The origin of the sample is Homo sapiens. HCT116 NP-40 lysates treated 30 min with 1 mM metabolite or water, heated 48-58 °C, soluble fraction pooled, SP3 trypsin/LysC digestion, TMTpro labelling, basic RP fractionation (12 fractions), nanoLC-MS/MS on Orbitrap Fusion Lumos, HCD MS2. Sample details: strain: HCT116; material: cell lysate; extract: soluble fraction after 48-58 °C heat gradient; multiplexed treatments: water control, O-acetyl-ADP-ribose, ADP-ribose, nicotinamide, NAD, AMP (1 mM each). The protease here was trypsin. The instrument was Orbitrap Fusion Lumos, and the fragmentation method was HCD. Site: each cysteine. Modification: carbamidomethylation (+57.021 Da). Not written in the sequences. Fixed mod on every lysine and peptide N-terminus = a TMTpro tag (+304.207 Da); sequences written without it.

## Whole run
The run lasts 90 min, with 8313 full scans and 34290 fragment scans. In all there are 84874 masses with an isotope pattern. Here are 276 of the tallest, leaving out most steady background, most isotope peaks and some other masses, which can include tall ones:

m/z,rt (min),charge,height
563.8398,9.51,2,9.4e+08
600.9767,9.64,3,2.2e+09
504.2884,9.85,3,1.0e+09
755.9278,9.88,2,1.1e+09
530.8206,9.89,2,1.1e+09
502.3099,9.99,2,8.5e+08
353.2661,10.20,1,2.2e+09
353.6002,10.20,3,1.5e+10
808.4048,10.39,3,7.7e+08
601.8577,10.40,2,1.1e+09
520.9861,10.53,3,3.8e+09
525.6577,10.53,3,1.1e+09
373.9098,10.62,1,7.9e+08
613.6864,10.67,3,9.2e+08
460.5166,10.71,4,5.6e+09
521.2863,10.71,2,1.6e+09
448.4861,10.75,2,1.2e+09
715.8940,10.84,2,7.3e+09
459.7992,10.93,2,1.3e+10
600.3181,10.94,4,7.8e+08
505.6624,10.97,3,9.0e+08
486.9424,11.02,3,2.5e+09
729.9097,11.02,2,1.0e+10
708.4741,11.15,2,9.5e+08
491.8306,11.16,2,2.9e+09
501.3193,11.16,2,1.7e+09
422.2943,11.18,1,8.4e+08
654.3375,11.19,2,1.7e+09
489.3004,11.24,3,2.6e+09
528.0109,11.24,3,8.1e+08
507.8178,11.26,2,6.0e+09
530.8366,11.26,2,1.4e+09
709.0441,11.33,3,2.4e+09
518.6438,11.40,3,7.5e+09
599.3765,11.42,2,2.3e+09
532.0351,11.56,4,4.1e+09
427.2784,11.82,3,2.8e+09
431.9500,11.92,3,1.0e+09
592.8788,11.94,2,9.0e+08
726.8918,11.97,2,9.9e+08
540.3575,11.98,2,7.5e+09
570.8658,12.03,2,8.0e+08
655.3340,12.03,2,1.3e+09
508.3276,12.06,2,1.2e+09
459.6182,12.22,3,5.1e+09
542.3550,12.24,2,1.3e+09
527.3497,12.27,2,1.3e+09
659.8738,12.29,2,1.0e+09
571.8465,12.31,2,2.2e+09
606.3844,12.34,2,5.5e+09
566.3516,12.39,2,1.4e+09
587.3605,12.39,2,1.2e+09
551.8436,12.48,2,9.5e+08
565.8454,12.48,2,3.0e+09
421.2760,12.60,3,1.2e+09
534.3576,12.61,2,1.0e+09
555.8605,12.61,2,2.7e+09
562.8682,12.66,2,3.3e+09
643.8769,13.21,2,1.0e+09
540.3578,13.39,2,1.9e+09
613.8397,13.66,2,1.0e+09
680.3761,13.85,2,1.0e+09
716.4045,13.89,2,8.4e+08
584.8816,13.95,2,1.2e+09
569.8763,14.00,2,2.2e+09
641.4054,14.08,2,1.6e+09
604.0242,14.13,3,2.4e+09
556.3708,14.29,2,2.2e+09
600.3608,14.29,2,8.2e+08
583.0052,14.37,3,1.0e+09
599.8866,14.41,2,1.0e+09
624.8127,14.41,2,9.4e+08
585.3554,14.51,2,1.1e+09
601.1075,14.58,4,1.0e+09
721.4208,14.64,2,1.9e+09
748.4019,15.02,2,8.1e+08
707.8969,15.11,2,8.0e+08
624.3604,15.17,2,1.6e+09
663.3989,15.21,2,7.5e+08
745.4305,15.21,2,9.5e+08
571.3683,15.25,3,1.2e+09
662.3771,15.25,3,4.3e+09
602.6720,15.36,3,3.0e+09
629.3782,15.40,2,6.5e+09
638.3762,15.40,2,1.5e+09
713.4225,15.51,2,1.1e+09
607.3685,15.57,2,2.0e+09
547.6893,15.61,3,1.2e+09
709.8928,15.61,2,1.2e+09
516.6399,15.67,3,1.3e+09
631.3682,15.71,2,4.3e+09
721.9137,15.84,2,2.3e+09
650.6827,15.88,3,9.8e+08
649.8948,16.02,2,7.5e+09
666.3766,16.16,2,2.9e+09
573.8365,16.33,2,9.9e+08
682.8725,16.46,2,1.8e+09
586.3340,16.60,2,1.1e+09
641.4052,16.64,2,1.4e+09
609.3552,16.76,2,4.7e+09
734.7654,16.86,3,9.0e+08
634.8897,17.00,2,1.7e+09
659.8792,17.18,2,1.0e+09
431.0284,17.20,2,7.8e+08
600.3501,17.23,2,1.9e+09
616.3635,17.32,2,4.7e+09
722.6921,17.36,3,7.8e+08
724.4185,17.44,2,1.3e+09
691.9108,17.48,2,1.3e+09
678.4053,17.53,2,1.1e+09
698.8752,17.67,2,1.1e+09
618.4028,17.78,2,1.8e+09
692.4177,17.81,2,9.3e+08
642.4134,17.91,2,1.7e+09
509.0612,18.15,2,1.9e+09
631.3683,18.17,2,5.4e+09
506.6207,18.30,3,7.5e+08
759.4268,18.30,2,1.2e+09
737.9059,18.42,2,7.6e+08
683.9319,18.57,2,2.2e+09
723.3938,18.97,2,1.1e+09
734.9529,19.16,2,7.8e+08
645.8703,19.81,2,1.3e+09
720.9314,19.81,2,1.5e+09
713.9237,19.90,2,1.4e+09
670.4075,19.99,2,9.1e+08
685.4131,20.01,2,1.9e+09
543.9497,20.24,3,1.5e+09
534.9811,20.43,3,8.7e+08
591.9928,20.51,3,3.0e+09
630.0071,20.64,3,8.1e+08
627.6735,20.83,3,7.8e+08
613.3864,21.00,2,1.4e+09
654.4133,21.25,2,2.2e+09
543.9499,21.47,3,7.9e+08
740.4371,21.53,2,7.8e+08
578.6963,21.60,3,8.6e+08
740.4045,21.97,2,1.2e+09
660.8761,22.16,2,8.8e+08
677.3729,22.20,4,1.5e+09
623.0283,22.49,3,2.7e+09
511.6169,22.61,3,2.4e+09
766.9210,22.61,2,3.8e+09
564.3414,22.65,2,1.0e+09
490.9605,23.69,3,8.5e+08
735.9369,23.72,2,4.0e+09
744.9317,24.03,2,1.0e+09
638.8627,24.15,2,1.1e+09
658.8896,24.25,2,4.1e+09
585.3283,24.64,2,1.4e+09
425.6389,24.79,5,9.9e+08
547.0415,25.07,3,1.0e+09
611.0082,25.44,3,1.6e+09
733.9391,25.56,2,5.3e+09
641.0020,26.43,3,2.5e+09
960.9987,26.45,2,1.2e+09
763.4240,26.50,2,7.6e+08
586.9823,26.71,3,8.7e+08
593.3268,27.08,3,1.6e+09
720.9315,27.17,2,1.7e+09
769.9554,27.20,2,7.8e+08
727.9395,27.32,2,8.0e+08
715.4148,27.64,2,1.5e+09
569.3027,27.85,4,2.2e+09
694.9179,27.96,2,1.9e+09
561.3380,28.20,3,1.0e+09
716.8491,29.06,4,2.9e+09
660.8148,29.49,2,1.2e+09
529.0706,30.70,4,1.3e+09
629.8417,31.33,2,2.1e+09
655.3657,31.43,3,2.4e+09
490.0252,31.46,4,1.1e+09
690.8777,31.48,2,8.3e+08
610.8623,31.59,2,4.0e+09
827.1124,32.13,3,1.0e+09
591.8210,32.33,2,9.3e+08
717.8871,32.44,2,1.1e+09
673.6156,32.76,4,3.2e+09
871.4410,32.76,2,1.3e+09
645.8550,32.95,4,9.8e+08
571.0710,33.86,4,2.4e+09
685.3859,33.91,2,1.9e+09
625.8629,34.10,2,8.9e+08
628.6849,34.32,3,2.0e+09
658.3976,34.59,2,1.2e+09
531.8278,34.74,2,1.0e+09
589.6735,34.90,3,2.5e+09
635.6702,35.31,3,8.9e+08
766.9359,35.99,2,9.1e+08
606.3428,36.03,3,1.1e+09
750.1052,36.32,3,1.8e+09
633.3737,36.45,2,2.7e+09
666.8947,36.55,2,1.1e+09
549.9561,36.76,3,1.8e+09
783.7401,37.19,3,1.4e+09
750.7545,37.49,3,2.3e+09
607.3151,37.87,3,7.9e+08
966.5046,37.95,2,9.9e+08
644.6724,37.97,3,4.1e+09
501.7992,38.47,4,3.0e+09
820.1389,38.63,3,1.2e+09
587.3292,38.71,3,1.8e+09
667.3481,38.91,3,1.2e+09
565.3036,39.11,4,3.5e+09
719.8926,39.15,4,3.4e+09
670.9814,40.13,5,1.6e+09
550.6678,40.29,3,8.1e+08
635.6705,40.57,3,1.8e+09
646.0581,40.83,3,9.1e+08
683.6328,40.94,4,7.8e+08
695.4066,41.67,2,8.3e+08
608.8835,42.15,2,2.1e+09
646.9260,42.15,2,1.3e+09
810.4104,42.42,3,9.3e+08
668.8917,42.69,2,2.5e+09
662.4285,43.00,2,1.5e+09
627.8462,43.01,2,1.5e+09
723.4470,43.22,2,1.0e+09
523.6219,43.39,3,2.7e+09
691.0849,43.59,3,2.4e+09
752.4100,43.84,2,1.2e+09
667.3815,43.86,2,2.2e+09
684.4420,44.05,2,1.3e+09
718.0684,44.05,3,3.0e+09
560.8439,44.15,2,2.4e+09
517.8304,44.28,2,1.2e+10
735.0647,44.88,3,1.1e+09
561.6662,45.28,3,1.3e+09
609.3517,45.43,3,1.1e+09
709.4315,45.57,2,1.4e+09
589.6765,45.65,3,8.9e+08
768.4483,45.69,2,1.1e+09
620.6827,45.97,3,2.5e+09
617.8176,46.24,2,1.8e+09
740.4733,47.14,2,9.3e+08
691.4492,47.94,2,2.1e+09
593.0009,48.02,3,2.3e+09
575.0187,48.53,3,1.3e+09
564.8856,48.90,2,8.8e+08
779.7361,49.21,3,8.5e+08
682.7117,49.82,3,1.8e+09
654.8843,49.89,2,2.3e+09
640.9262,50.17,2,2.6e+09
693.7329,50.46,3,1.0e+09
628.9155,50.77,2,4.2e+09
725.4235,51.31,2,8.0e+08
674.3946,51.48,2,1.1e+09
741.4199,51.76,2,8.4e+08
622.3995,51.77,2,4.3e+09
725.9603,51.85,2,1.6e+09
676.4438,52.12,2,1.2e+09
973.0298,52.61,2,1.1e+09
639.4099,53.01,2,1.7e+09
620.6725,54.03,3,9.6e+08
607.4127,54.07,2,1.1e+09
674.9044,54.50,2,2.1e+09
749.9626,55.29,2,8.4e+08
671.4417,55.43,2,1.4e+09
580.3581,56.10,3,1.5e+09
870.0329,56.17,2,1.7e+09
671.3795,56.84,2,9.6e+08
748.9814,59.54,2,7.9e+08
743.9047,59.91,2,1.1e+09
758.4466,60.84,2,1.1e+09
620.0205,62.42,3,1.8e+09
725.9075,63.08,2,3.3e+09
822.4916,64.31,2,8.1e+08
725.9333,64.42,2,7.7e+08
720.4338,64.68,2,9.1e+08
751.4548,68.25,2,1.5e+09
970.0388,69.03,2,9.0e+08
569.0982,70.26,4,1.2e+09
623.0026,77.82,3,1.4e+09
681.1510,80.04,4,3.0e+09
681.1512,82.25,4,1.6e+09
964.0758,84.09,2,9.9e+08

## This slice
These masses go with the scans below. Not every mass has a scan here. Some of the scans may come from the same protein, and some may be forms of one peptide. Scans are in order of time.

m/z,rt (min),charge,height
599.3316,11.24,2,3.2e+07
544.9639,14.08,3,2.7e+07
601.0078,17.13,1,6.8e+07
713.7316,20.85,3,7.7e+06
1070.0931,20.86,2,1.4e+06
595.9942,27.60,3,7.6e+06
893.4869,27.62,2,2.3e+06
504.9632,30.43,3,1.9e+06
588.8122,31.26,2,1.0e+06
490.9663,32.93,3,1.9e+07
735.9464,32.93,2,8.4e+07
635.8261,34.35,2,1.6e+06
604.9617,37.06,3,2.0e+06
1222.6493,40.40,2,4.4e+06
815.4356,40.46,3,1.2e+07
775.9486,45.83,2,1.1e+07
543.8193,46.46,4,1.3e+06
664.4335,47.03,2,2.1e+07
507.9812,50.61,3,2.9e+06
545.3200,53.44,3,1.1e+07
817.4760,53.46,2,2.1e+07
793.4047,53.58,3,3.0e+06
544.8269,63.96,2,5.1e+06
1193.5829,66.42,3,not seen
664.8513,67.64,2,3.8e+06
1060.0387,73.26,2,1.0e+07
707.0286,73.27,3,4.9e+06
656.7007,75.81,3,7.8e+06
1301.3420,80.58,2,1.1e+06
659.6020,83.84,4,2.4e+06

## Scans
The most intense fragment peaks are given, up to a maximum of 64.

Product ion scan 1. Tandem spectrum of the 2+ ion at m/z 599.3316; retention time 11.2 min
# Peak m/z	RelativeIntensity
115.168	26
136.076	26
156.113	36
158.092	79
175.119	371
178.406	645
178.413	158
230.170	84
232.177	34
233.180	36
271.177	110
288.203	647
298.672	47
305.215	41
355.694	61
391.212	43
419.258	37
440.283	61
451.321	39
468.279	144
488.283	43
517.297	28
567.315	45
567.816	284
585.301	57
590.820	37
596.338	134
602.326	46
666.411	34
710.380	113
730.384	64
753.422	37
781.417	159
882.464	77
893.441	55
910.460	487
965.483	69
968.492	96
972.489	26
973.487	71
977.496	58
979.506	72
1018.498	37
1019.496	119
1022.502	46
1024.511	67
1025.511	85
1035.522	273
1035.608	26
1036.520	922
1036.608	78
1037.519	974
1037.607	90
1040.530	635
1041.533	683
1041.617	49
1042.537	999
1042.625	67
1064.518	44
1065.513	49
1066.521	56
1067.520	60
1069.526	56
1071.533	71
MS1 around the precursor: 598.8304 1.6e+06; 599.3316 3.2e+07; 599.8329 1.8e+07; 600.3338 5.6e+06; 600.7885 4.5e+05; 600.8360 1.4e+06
Ion assignments: {"y2": 288.203, "b5": 910.460, "y1": 175.119, "b4": 781.417, "b1": 468.279, "b2": 596.338, "b3": 710.380, "y2-NH3": 271.177, "y1-NH3": 158.092, "a5": 882.464, "y6": 730.384, "a1": 440.283, "y5-NH3": 585.301, "b5-NH3": 893.441, "y5": 602.326, "y4": 488.283, "intact tag": 305.215, "a4": 753.422, "prec-NH3^2": 590.820, "imm Y": 136.076}
Possible sequences:
  YQNAELR (confidence 0.99)

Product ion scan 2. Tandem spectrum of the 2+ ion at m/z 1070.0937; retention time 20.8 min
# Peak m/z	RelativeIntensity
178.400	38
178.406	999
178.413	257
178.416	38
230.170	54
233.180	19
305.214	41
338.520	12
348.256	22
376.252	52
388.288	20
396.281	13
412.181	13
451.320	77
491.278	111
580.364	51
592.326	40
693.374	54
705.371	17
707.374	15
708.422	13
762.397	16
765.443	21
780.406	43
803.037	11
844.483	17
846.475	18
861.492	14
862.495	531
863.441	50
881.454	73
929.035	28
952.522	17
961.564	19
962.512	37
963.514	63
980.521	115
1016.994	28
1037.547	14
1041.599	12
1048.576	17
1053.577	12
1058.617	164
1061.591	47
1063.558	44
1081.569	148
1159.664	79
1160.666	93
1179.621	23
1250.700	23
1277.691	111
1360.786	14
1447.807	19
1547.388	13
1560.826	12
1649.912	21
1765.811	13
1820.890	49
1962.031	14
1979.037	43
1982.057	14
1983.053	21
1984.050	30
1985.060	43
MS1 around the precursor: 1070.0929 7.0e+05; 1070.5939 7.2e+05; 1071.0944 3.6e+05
Ion assignments: {"y5": 862.495, "y7": 1058.617, "b8": 1081.569, "b7": 980.521, "b10": 1277.691, "b2": 491.278, "y8 iso1": 1160.666, "y8": 1159.664, "y1": 451.320, "b6": 881.454, "b4": 693.374, "b1": 376.252, "y2": 580.364, "b6-H2O": 863.441, "b8-H2O": 1063.558, "b5": 780.406, "intact tag": 305.214, "b3": 592.326, "b7-H2O": 962.512, "a1": 348.256, "y4": 765.443, "y6": 961.564, "y5-H2O": 844.483, "a7": 952.522, "b5-H2O": 762.397, "PGQE internal": 412.181, "y3": 708.422, "a8": 1053.577, "y7-NH3": 1041.599}
Possible sequences:
  ADTTSTVTPVPGQEK (confidence 0.99)

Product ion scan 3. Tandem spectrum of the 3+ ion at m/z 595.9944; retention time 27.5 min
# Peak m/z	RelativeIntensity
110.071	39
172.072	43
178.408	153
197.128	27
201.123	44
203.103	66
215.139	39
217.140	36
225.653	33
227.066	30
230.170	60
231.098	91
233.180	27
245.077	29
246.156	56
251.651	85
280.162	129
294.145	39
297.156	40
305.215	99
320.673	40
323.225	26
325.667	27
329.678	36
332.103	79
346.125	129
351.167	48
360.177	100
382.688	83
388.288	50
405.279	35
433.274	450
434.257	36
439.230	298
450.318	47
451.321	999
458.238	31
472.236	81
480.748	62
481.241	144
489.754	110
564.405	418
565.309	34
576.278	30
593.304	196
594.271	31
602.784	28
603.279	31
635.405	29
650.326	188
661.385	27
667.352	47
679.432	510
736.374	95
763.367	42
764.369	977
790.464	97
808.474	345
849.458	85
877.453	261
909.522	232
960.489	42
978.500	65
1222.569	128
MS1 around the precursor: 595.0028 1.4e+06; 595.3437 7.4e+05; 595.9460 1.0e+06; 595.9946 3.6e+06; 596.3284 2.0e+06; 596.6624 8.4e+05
Ion assignments: {"y1": 451.321, "b4": 764.369, "y3": 679.432, "b1": 433.274, "y2": 564.405, "y4": 808.474, "b5": 877.453, "y5": 909.522, "b2": 593.304, "b3": 650.326, "TED internal": 346.125, "b8": 1222.569, "intact tag": 305.215, "y4-H2O": 790.464, "a4": 736.374, "TE internal": 231.098, "a5": 849.458, "CGN internal": 332.103, "TE-CO internal": 203.103, "b6": 978.500, "GN internal": 172.072, "b6-H2O": 960.489, "LT internal": 215.139, "a1": 405.279, "a2": 565.309, "b2-NH3": 576.278, "ED-H2O internal": 227.066, "ED internal": 245.077, "LT-H2O internal": 197.128}
Possible sequences:
  QCGNLTEDLK (confidence 0.99)

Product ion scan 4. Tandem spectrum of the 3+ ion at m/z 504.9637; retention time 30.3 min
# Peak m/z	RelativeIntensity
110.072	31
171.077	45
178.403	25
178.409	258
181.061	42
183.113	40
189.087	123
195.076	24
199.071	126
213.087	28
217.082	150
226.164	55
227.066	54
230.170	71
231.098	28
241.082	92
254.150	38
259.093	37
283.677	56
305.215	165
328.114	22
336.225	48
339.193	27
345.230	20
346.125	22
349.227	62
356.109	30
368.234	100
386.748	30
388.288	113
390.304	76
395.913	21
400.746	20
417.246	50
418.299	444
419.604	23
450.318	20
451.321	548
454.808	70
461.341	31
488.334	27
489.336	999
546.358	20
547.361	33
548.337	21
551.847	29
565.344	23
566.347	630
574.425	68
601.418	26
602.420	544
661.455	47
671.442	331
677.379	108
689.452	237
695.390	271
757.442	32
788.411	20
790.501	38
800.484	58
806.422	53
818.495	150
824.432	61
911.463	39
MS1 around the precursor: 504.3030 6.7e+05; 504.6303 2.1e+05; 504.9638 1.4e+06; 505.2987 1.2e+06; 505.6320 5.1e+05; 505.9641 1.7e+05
Ion assignments: {"b2": 489.336, "y2": 566.347, "y1": 451.321, "b3": 602.420, "b1": 418.299, "b4-H2O": 671.442, "y3": 695.390, "b4": 689.452, "intact tag": 305.215, "SE internal": 217.082, "b5": 818.495, "SE-H2O internal": 199.071, "SE-CO internal": 189.087, "y3-H2O": 677.379, "EE-H2O internal": 241.082, "a1": 390.304, "a3": 574.425, "y4": 824.432, "b5-H2O": 800.484, "y2^2": 283.677, "y1^2": 226.164, "y4-H2O": 806.422, "a4": 661.455, "y5": 911.463, "a5": 790.501, "EE internal": 259.093, "a2": 461.341, "EE-CO internal": 231.098, "y3-H2O^2": 339.193, "SEE internal": 346.125, "SEE-H2O internal": 328.114, "y2-H2O": 548.337}
Possible sequences:
  LALSEEDK (confidence 0.99)

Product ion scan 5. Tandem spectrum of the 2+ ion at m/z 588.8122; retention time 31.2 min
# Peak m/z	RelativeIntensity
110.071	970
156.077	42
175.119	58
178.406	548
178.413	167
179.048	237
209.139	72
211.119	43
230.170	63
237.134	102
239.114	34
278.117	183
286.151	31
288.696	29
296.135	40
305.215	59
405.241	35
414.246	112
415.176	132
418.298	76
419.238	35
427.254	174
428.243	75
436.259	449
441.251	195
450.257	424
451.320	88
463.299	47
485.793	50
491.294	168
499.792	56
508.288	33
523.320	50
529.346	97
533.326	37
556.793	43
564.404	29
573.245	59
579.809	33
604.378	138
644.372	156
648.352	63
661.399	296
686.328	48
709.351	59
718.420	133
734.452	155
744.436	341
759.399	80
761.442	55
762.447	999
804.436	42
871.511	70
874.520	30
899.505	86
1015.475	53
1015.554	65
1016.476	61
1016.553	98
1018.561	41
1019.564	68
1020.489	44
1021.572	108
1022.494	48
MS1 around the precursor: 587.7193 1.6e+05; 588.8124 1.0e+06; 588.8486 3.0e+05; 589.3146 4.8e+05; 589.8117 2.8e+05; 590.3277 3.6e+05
Ion assignments: {"b4": 762.447, "imm H": 110.071, "b5^2": 450.257, "b4-H2O": 744.436, "b3": 661.399, "y1": 179.048, "b5-H2O^2": 441.251, "y2": 278.117, "b1": 491.294, "a4": 734.452, "b2": 604.378, "y3": 415.176, "HV internal": 237.134, "b5": 899.505, "HV-CO internal": 209.139, "a5": 871.511, "intact tag": 305.215, "y5": 573.245, "b6^2": 499.792, "y6": 686.328, "a1": 463.299, "TH-CO internal": 211.119, "GTH internal": 296.135, "TH internal": 239.114, "prec-H2O^2": 579.809}
Possible sequences:
  WLGTHVC (confidence 0.98)

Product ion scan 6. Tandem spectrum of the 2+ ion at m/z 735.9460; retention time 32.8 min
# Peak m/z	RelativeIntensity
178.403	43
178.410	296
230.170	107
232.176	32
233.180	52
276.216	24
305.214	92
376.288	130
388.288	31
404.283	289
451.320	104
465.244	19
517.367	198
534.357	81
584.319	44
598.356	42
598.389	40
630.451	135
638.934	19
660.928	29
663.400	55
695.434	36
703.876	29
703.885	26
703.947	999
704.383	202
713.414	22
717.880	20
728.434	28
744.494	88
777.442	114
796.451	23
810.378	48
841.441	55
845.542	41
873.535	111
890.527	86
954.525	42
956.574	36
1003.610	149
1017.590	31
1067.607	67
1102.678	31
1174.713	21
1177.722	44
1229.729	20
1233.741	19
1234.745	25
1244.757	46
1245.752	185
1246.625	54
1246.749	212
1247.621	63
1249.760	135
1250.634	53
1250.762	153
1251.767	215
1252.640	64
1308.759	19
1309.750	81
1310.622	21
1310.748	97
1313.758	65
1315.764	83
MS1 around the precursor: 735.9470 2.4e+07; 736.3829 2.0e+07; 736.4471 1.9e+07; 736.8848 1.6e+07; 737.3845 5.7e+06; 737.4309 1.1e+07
Ion assignments: {"prec-CH4SO^2": 703.947, "b1": 404.283, "b2": 517.367, "y6-CH4SO": 1003.610, "b3": 630.451, "a1": 376.288, "y4-CH4SO": 777.442, "b5": 873.535, "y1": 451.320, "intact tag": 305.214, "b4": 744.494, "y5-CH4SO": 890.527, "y2-CH4SO": 534.357, "y6": 1067.607, "y3-CH4SO": 663.400, "y4": 841.441, "y5": 954.525, "y2": 598.356, "a5": 845.542, "b6-CH4SO": 956.574}
Possible sequences:
  VLLNEM[Oxidation]K (confidence 0.99)

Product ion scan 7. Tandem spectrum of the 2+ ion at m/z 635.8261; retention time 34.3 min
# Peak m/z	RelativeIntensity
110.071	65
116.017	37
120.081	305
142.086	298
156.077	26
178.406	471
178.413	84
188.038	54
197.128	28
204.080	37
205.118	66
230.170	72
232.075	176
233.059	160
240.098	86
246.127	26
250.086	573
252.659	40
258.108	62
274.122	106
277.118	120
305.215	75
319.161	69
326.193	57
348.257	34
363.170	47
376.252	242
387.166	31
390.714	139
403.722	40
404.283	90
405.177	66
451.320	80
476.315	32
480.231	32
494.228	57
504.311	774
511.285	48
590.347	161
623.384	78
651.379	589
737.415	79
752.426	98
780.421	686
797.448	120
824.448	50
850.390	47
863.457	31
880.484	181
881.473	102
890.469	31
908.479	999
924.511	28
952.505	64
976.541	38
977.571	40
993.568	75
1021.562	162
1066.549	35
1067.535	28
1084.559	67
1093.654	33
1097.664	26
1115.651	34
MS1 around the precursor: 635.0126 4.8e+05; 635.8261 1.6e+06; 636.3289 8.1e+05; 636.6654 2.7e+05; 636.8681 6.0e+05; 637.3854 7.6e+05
Ion assignments: {"b5": 908.479, "b2": 504.311, "b4": 780.421, "b3": 651.379, "y2": 250.086, "imm F": 120.081, "b1": 376.252, "a5": 880.484, "y2-H2O": 232.075, "b6": 1021.562, "FE internal": 277.118, "LC internal": 274.122, "a4": 752.426, "EQ-H2O internal": 240.098, "a3": 623.384, "a6": 993.568, "intact tag": 305.215, "QFE internal": 405.177, "EQ internal": 258.108, "y3": 363.170, "a1": 348.257, "a2": 476.315, "b5-H2O": 890.469, "QFE-H2O internal": 387.166, "LC-CO internal": 246.127}
Possible sequences:
  AQFEQLCA (confidence 0.99)

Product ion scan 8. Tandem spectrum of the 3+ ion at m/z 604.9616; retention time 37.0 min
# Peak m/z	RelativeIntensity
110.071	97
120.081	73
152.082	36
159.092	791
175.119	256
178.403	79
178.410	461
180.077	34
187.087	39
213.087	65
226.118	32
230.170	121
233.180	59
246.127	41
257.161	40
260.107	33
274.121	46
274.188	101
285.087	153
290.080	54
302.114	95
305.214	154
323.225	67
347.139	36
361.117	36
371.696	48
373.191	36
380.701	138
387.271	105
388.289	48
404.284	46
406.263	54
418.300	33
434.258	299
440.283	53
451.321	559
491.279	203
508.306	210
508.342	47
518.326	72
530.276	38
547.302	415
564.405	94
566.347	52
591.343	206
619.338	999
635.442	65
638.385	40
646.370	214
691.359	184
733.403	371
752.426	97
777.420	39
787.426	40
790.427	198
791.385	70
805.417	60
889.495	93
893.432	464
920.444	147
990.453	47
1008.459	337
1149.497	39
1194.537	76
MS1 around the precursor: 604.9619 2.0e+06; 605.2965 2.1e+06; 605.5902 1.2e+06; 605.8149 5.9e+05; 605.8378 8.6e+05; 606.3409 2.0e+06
Ion assignments: {"b3": 619.338, "imm W": 159.092, "y7": 893.432, "y4": 547.302, "y6": 733.403, "y8": 1008.459, "b1": 434.258, "y1": 175.119, "y5": 646.370, "a3": 591.343, "b2": 491.279, "intact tag": 305.214, "b5": 920.444, "y3": 387.271, "y2": 274.188, "WD internal": 302.114, "y9": 1194.537, "b4": 805.417, "a1": 406.263, "y8-H2O": 990.453, "CL internal": 274.121, "CL-CO internal": 246.127, "y2-NH3": 257.161, "a4": 777.420, "b7-H2O": 1149.497, "y4-NH3": 530.276, "VCL internal": 373.191, "CSV internal": 347.139, "VC internal": 260.107}
Possible sequences:
  EGQWDCSVCLVR (confidence 0.99)

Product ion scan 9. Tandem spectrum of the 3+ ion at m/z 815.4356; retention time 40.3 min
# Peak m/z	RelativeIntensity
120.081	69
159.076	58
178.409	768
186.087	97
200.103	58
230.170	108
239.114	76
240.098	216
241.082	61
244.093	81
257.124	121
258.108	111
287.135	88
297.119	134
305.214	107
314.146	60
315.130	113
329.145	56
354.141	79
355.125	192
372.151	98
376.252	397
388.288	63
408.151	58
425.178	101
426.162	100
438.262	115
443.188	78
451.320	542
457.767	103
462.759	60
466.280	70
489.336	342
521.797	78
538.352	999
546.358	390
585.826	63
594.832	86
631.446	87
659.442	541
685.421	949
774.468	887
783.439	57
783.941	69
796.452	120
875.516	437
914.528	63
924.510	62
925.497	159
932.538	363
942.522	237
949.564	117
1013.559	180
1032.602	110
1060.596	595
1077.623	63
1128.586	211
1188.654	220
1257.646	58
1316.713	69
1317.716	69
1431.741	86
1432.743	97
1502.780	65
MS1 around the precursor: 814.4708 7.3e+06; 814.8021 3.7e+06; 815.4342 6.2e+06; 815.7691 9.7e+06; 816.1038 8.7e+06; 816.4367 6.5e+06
Ion assignments: {"y2": 538.352, "y3": 685.421, "b5": 774.468, "b8": 1060.596, "y1": 451.320, "b4": 659.442, "b6": 875.516, "b1": 376.252, "b3": 546.358, "b7": 932.538, "b2": 489.336, "y5": 942.522, "b9": 1188.654, "QE-H2O internal": 240.098, "y7": 1128.586, "y6": 1013.559, "y5-NH3": 925.497, "QQ internal": 257.124, "y4-H2O": 796.452, "QDA internal": 315.130, "QE internal": 258.108, "a8": 1032.602, "intact tag": 305.214, "QQD internal": 372.151, "GQ internal": 186.087, "b11 iso1": 1432.743, "TGQ internal": 287.135, "a4": 631.446, "b11": 1431.741, "QD internal": 244.093, "QQDA internal": 443.188, "b10 iso1": 1317.716, "imm F": 120.081, "b10": 1316.713, "b12": 1502.780, "b7-H2O": 914.528, "y5-H2O": 924.510, "GQQ internal": 314.146, "y5-H2O^2": 462.759, "TG internal": 159.076, "AQ internal": 200.103, "AQE internal": 329.145}
Possible sequences:
  ALGLDTGQQQDAQEFSK (confidence 0.99)

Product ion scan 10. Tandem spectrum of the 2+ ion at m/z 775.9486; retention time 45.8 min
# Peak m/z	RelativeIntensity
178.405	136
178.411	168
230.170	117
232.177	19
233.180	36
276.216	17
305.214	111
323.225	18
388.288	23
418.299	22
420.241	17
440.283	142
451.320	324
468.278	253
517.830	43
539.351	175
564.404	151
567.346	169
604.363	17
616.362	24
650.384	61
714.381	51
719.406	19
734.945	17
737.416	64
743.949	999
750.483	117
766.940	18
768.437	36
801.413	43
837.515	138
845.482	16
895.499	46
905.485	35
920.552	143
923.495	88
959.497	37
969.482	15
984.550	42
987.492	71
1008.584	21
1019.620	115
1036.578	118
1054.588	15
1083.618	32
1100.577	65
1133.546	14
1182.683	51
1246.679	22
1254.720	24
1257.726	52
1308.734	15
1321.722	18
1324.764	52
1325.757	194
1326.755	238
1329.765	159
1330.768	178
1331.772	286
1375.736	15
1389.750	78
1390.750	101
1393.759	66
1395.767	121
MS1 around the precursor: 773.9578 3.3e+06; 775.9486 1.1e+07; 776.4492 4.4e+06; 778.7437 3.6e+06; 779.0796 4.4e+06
Ion assignments: {"prec-CH4SO^2": 743.949, "y1": 451.320, "b1": 468.278, "a2": 539.351, "b2": 567.346, "y2": 564.404, "y5-CH4SO": 920.552, "a1": 440.283, "y4": 837.515, "b6-CH4SO": 1036.578, "y3": 750.483, "y6-CH4SO": 1019.620, "intact tag": 305.214, "b5-CH4SO": 923.495, "b5": 987.492, "b6": 1100.577, "b4-CH4SO": 737.416, "b3-CH4SO": 650.384, "b3": 714.381, "b4": 801.413, "y5": 984.550, "a5": 959.497, "y6": 1083.618, "prec-H2O^2": 766.940, "b5-H2O": 969.482}
Possible sequences:
  YVM[Oxidation]SWIK (confidence 0.99)

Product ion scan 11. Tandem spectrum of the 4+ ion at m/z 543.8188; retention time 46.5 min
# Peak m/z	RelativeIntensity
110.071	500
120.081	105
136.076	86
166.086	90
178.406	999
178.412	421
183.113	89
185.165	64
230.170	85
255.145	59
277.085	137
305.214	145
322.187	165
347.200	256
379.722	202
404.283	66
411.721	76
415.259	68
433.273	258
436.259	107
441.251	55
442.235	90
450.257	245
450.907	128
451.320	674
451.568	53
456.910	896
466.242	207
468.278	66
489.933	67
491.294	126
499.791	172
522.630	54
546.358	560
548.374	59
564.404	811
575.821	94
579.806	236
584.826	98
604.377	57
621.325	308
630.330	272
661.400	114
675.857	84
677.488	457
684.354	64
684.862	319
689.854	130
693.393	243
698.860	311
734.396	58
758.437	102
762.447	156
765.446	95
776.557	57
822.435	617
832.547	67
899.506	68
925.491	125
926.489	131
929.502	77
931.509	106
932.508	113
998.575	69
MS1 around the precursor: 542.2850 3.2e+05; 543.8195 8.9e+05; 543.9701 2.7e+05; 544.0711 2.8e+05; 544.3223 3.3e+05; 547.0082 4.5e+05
Relative to scan 5, this peptide measures about 995.64 Da heavier. Recurring here: scan 5's b1, b2, b3, b4, b5, b5^2 and b6^2.
Ion assignments: {"y2": 564.404, "y1": 451.320, "imm H": 110.071, "y3": 677.488, "b9^2": 698.860, "b8-H2O^2": 621.325, "b8^2": 630.330, "b5^2": 450.257, "b7^2": 579.806, "b9^3": 466.242, "b6^2": 499.791, "b4": 762.447, "intact tag": 305.214, "b9-H2O^2": 689.854, "b1": 491.294, "b3": 661.400, "b6": 998.575, "b5": 899.506, "y4": 776.557, "b2": 604.377, "b5-H2O^2": 441.251}
Possible sequences:
  WLGTHVCTHVILK (confidence 0.99)

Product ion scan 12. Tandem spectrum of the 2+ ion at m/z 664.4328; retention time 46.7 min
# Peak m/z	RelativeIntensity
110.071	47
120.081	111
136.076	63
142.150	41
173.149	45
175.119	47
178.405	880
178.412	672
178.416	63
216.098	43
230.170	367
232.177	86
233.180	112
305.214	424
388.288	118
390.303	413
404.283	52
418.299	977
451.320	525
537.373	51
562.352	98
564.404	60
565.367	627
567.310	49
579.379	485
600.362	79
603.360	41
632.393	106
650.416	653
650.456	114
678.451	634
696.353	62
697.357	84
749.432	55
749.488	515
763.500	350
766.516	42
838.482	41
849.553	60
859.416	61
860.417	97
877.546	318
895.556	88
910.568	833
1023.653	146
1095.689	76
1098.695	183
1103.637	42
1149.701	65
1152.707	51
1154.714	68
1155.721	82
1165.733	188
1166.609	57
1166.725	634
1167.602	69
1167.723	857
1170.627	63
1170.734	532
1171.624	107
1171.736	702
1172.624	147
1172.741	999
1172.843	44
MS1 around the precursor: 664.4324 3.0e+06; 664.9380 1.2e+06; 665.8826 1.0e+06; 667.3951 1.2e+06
Ion assignments: {"b1": 418.299, "y6": 910.568, "y4": 650.416, "b3": 678.451, "b2": 565.367, "y1": 451.320, "b4": 749.488, "y3": 579.379, "intact tag": 305.214, "a1": 390.303, "y5": 763.500, "b6": 877.546, "a3": 650.456, "imm F": 120.081, "y3-NH3": 562.352, "a6": 849.553, "a2": 537.373}
Possible sequences:
  LFIAAGK (confidence 0.95)

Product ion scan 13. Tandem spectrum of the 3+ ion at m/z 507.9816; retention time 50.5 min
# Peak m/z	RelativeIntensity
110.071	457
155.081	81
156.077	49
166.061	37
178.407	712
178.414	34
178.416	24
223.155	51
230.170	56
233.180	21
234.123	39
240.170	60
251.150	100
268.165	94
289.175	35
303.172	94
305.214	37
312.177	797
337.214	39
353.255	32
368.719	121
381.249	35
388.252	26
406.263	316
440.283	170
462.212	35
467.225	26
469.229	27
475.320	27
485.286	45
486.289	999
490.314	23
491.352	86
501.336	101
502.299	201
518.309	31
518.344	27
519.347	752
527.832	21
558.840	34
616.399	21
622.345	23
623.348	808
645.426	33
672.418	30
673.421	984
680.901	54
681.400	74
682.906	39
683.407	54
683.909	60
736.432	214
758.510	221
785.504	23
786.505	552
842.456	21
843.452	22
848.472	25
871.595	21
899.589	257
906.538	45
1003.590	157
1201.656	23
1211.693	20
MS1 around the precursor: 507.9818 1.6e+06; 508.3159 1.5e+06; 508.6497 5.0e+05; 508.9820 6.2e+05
Ion assignments: -
Possible sequences: no confident match

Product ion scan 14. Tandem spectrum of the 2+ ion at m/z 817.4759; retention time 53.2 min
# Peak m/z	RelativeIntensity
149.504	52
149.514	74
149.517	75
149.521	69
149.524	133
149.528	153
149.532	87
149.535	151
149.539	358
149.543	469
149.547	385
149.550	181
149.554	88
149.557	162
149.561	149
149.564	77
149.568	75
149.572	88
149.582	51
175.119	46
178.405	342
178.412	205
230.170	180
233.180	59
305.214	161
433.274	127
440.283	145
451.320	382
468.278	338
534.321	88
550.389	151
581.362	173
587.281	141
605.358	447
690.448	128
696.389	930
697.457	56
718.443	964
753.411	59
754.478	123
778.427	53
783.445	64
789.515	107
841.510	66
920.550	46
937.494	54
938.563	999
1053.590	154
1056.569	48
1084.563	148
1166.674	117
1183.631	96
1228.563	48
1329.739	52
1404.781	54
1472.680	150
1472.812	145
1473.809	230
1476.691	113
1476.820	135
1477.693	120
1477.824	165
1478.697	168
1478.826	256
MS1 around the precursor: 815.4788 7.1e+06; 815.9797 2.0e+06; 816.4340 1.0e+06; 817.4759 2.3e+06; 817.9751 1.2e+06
Ion assignments: {"y6": 938.563, "b3": 696.389, "y1": 451.320, "b1": 468.278, "b2": 581.362, "intact tag": 305.214, "y7": 1053.590, "y2": 550.389, "b7": 1084.563, "a1": 440.283, "y4": 754.478, "y8": 1166.674, "b8": 1183.631, "y5": 841.510, "y3": 697.457, "b6": 937.494, "a7": 1056.569, "y6-H2O": 920.550}
Possible sequences:
  YIDPSGFVK (confidence 0.99)

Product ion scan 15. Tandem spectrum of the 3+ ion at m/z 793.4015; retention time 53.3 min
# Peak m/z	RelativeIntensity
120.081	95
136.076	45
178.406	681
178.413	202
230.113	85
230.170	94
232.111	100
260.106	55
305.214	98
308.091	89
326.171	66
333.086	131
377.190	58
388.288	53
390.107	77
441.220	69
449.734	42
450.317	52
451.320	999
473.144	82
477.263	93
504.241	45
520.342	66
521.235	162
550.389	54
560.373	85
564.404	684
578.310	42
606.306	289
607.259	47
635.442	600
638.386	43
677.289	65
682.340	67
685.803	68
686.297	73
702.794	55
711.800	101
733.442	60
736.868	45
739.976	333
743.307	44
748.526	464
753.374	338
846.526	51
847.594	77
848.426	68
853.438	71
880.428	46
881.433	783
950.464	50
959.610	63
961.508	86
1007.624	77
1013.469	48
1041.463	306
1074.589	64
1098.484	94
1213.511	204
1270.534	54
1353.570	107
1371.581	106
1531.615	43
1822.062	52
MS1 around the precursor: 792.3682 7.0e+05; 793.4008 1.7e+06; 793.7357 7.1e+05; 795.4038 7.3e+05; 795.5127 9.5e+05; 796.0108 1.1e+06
Ion assignments: {"y1": 451.320, "b5": 881.433, "y2": 564.404, "y3": 635.442, "y4": 748.526, "b4": 753.374, "b6": 1041.463, "b3": 606.306, "b8": 1213.511, "CGD internal": 333.086, "b10-H2O": 1353.570, "b10": 1371.581, "CV-CO internal": 232.111, "intact tag": 305.214, "imm F": 120.081, "b7": 1098.484, "b2": 477.263, "y6": 1007.624, "CGDG internal": 390.107, "y5": 847.594, "a5": 853.438, "CV internal": 260.106, "b9": 1270.534, "a6": 1013.469, "b11": 1531.615, "a3": 578.310}
Possible sequences:
  GDEFQCGDGTCVLAIK (confidence 0.99)

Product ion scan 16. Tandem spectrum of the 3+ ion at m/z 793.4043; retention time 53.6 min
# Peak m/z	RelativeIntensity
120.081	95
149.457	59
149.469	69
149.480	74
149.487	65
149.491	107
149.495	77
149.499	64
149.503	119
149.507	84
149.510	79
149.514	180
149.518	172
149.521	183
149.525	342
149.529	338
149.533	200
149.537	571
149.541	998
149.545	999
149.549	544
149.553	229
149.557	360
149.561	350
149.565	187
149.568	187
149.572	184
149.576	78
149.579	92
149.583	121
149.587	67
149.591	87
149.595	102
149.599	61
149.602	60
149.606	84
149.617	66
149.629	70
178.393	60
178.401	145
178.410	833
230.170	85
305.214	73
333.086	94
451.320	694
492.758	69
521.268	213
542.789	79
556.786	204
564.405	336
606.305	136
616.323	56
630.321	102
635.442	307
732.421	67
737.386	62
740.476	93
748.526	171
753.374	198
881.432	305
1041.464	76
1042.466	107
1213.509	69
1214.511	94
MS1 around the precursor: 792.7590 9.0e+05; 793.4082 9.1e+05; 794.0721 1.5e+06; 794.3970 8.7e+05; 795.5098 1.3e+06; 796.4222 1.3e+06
Same precursor as scan 15 and at about the same time. The peaks in common include that scan's b4, b5, b6, b8, y1, y2, y3 and y4.
Ion assignments: {"y1": 451.320, "y2": 564.405, "y3": 635.442, "b5": 881.432, "b4": 753.374, "y4": 748.526, "b3": 606.305, "imm F": 120.081, "b8 iso1": 1214.511, "b6": 1041.464, "intact tag": 305.214, "b8": 1213.509}
Possible sequences:
  GDEFQCGDGTCVLAIK (confidence 0.99)

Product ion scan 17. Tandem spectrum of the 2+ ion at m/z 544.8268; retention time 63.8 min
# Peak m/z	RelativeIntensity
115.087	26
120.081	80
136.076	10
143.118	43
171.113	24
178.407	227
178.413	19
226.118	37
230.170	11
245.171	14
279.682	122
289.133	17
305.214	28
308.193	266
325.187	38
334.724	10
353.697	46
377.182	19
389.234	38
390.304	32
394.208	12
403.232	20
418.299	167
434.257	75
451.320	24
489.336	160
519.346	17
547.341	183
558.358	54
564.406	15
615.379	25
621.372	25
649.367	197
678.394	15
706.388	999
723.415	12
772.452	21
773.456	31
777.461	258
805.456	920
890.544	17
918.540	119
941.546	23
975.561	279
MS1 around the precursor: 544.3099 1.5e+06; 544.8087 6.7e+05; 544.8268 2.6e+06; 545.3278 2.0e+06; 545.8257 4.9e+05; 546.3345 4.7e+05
Ion assignments: -
Possible sequences: no reliable match

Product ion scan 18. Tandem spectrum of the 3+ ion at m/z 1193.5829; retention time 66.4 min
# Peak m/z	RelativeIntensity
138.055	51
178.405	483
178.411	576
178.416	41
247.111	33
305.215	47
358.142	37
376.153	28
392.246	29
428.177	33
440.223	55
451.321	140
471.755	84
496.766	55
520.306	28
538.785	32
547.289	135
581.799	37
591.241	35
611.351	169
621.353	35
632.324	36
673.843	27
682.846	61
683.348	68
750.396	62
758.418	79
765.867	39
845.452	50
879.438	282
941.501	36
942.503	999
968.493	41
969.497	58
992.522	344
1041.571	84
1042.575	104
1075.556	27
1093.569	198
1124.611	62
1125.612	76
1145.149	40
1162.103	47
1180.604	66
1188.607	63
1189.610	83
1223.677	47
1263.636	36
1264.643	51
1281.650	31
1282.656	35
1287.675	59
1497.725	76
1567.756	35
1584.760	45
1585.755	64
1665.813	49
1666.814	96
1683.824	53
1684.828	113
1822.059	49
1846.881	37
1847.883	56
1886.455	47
Ion assignments: {"y5": 942.503, "b6": 992.522, "b5": 879.438, "b7": 1093.569, "y2": 611.351, "y1": 451.321, "y6 iso1": 1042.575, "b13-H2O iso1": 1666.814, "y6": 1041.571, "y5^2": 471.755, "y7 iso1": 1189.610, "y3": 758.418, "y7-CH4SO iso1": 1125.612, "b11": 1497.725, "b8": 1180.604, "b12 iso1": 1585.755, "y7": 1188.607, "y7-CH4SO": 1124.611, "b4": 750.396, "y8": 1287.675, "b14 iso1": 1847.883, "b13": 1683.824, "b9-H2O iso1": 1264.643, "y4": 845.452, "b13-H2O": 1665.813, "intact tag": 305.215, "y8-CH4SO": 1223.677, "b12": 1584.760, "b14": 1846.881, "EVM[Oxidation]-H2O internal": 358.142, "b9-H2O": 1263.636, "b9 iso1": 1282.656, "b3": 621.353, "VM[Oxidation] internal": 247.111, "b9": 1281.650, "b1": 392.246, "b2": 520.306, "EVM[Oxidation] internal": 376.153, "b7-H2O": 1075.556}
Possible sequences:
  SQTEEITSTTDSVYTGGTEVM[Oxidation]VPSFCK (confidence 0.99)

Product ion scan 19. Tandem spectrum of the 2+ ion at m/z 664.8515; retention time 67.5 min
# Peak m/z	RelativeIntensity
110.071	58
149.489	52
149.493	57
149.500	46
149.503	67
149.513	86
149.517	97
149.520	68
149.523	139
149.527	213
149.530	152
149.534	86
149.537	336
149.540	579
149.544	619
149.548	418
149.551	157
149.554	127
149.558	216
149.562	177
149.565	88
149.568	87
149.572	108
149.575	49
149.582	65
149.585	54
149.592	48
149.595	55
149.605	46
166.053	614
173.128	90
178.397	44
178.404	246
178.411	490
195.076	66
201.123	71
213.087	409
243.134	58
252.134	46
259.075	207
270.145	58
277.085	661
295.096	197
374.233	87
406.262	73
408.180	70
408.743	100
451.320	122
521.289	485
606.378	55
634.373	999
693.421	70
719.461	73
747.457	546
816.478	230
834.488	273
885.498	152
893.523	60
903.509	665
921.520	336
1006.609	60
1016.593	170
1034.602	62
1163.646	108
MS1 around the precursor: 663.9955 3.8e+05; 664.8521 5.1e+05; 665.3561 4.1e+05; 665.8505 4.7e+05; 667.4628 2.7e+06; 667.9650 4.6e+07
Ion assignments: {"b3": 634.373, "b6-H2O": 903.509, "y2-H2O": 277.085, "y1": 166.053, "b4": 747.457, "b2": 521.289, "b6": 921.520, "b5": 834.488, "b5-H2O": 816.478, "y2": 295.096, "b7-H2O": 1016.593, "b8": 1163.646, "LS-CO internal": 173.128, "b1": 406.262, "a4": 719.461, "LS internal": 201.123, "y3": 408.180, "b7": 1034.602, "a7": 1006.609, "a6": 893.523, "LE internal": 243.134, "a3": 606.378}
Possible sequences:
  TDLLSSLEM[Oxidation] (confidence 0.99)

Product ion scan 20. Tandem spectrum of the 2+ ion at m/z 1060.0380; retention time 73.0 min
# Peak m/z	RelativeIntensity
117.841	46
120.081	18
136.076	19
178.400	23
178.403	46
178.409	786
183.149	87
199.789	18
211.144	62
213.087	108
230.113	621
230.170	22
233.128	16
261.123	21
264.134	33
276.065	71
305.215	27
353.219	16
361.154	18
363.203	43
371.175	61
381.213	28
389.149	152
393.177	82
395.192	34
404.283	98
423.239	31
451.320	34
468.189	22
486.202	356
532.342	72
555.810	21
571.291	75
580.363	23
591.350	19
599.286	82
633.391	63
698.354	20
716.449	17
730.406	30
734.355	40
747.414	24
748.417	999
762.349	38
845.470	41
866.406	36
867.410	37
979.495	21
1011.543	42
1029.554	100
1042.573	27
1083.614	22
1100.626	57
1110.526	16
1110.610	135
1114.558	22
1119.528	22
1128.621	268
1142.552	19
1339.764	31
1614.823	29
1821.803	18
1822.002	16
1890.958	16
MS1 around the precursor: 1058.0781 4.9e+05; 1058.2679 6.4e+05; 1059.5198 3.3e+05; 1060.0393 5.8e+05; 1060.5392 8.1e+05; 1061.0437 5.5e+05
Ion assignments: {"b4": 748.417, "y2": 230.113, "PICD internal": 486.202, "b8": 1128.621, "ICD internal": 389.149, "b8-H2O": 1110.610, "y2-NH3": 213.087, "b7": 1029.554, "b1": 404.283, "PI-CO internal": 183.149, "PICDL internal": 599.286, "y3": 393.177, "b2": 532.342, "CD internal": 276.065, "b3": 633.391, "PI internal": 211.144, "PIC internal": 371.175, "a8": 1100.626, "b7-H2O": 1011.543, "b5": 845.470, "PICDLY internal": 762.349, "b4-H2O": 730.406, "PPSV internal": 381.213, "intact tag": 305.215, "YP internal": 261.123, "imm Y": 136.076, "PPSVPI internal": 591.350, "YP-CO internal": 233.128}
Possible sequences:
  VQTDPPSVPICDLYPN (confidence 0.99)

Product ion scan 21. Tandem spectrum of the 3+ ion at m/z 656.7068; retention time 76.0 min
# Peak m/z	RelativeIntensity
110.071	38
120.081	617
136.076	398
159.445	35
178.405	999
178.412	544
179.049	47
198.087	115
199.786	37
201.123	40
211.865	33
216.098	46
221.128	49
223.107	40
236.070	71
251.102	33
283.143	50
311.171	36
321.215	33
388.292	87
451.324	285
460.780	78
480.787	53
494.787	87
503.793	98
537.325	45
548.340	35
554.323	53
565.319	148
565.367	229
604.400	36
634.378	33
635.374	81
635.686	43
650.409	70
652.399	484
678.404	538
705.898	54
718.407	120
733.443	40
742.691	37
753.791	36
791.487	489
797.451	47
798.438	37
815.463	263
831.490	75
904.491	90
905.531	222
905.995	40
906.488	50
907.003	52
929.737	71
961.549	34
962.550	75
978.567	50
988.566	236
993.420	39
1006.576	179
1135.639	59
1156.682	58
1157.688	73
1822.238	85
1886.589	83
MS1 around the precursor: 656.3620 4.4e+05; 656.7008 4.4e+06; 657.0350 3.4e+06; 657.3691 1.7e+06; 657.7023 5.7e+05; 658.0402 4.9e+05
Ion assignments: -
Possible sequences: no confident match

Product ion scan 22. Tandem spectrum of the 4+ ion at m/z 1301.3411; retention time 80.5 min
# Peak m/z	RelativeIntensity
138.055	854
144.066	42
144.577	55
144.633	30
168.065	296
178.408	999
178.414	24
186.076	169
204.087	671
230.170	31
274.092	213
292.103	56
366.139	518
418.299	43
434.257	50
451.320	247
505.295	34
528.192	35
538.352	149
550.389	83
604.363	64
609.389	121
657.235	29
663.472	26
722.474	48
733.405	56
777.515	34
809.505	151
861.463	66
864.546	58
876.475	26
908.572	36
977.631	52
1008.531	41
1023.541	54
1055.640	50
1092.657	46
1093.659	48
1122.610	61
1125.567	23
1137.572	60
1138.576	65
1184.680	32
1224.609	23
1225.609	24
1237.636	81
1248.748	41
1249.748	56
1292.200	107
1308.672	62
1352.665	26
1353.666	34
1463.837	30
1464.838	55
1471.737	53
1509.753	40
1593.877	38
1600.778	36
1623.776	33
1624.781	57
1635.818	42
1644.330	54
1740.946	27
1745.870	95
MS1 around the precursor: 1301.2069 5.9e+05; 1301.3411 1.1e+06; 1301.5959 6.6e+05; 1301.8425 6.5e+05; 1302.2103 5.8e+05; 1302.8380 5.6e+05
Ion assignments: {"HexNAc fragment oxonium": 138.055, "HexNAc oxonium": 204.087, "HexHexNAc oxonium": 366.139, "HexNAc-2H2O oxonium": 168.065, "y1": 451.320, "NeuAc-H2O oxonium": 274.092, "HexNAc-H2O oxonium": 186.076, "y5": 809.505, "y2": 538.352, "y3": 609.389, "Y1^2": 1745.870, "b8": 1237.636, "b9": 1308.672, "b7": 1122.610, "NeuAc oxonium": 292.103, "b6": 1023.541, "Y0^2": 1644.330, "b10": 1471.737, "y7": 1055.640, "y4": 722.474, "b1": 418.299, "HexNAc fragment oxonium": 144.066, "b11": 1600.778, "y6": 908.572, "Hex2HexNAc oxonium": 528.192, "y8": 1184.680, "HexHexNAcNeuAc oxonium": 657.235, "b5": 876.475}
Possible sequences:
  ITNENFVDAYENSN[Glycan:HexNAc4Hex5NeuAc1]STEFVSLASK isolated at M+1 (confidence 0.90)

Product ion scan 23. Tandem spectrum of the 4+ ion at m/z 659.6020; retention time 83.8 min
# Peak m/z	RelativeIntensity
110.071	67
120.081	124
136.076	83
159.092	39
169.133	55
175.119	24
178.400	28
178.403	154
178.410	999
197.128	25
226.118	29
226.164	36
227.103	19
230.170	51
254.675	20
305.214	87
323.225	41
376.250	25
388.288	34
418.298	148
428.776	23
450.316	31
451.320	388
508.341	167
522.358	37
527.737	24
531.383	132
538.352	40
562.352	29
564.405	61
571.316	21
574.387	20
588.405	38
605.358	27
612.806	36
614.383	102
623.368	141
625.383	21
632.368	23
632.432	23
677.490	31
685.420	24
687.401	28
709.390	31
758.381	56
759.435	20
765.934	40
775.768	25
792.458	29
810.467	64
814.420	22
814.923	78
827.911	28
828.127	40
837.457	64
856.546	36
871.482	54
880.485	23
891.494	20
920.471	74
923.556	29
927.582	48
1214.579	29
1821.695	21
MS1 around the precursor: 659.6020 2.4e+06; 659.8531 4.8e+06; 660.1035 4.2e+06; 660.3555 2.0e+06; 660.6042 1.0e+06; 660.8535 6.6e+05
Ion assignments: {"y1": 451.320, "b1": 418.298, "imm F": 120.081, "intact tag": 305.214, "b5": 810.467, "y2": 538.352, "y1^2": 226.164, "y9^2": 612.806, "b3": 562.352, "b6": 923.556, "b5-H2O": 792.458, "y3": 625.383}
Possible sequences:
  IGSFTIQNVFPQSDGDSSK (confidence 0.90)

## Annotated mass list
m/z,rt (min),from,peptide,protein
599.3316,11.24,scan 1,YQNAELR,AMPD2
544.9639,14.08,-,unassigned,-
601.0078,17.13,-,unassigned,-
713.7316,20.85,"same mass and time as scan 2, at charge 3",ADTTSTVTPVPGQEK,EHMT1
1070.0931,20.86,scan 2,ADTTSTVTPVPGQEK,EHMT1
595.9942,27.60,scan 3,QCGNLTEDLK,KIF11
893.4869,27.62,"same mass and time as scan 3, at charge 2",QCGNLTEDLK,KIF11
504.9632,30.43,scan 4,LALSEEDK,FAR1
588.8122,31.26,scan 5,WLGTHVC,LIPA
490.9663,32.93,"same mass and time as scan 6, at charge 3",VLLNEM[Oxidation]K,AMPD2
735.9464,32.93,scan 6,VLLNEM[Oxidation]K,AMPD2
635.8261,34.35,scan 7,AQFEQLCA,HSPA4L
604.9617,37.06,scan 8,EGQWDCSVCLVR,RANBP2
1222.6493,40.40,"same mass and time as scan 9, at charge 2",ALGLDTGQQQDAQEFSK,USP48
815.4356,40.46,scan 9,ALGLDTGQQQDAQEFSK,USP48
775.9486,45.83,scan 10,YVM[Oxidation]SWIK,METAP2
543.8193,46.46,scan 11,WLGTHVCTHVILK,LIPA
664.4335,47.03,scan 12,LFIAAGK,FAR1
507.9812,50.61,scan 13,unassigned,-
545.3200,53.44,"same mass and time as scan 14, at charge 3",YIDPSGFVK,USP48
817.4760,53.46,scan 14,YIDPSGFVK,USP48
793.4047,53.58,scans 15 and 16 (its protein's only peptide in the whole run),GDEFQCGDGTCVLAIK,LRP8 (rests on one peptide)
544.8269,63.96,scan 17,unassigned,-
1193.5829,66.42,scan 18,SQTEEITSTTDSVYTGGTEVM[Oxidation]VPSFCK,RANBP2
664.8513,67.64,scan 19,TDLLSSLEM[Oxidation],KIF11
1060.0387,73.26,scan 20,VQTDPPSVPICDLYPN,METAP2
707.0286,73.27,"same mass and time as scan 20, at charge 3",VQTDPPSVPICDLYPN,METAP2
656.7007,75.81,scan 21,unassigned,-
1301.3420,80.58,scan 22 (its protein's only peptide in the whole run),ITNENFVDAYENSN[Glycan:HexNAc4Hex5NeuAc1]STEFVSLASK isolated at M+1,ST14 (rests on one peptide)
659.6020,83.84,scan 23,IGSFTIQNVFPQSDGDSSK,HSPA4L

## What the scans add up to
- Scans 1 and 6: 2 peptides of AMP deaminase 2 (AMPD2, Q01433). These scans cover residues 336-342 and 480-486 of its 825 residues.
- Scans 3 and 19: 2 peptides of Kinesin-like protein KIF11 (KIF11, P52732). These scans cover residues 630-638 and 703-712 of its 1056 residues.
- Scans 4 and 12: 2 peptides of Fatty acyl-CoA reductase 1 (FAR1, Q8WVX9). These scans cover residues 91-98 and 253-259 of its 515 residues.
- Scans 5 and 11: 2 peptides of Lysosomal acid lipase/cholesteryl ester hydrolase (LIPA, P38571). These scans cover residues 242-254 of its 399 residues.
- Scans 7 and 23: 2 peptides of Heat shock 70 kDa protein 4L (HSPA4L, O95757). These scans cover residues 304-311 and 459-477 of its 839 residues.
- Scans 8 and 18: 2 peptides of E3 SUMO-protein ligase RanBP2 (RANBP2, P49792). These scans cover residues 1607-1618 and 2766-2792 of its 3224 residues.
- Scans 9 and 14: 2 peptides of Ubiquitin carboxyl-terminal hydrolase 48 (USP48, Q86UV5). These scans cover residues 162-187 of its 1035 residues.
- Scans 10 and 20: 2 peptides of Methionine aminopeptidase 2 (METAP2, P50579). These scans cover residues 111-126 and 182-188 of its 478 residues.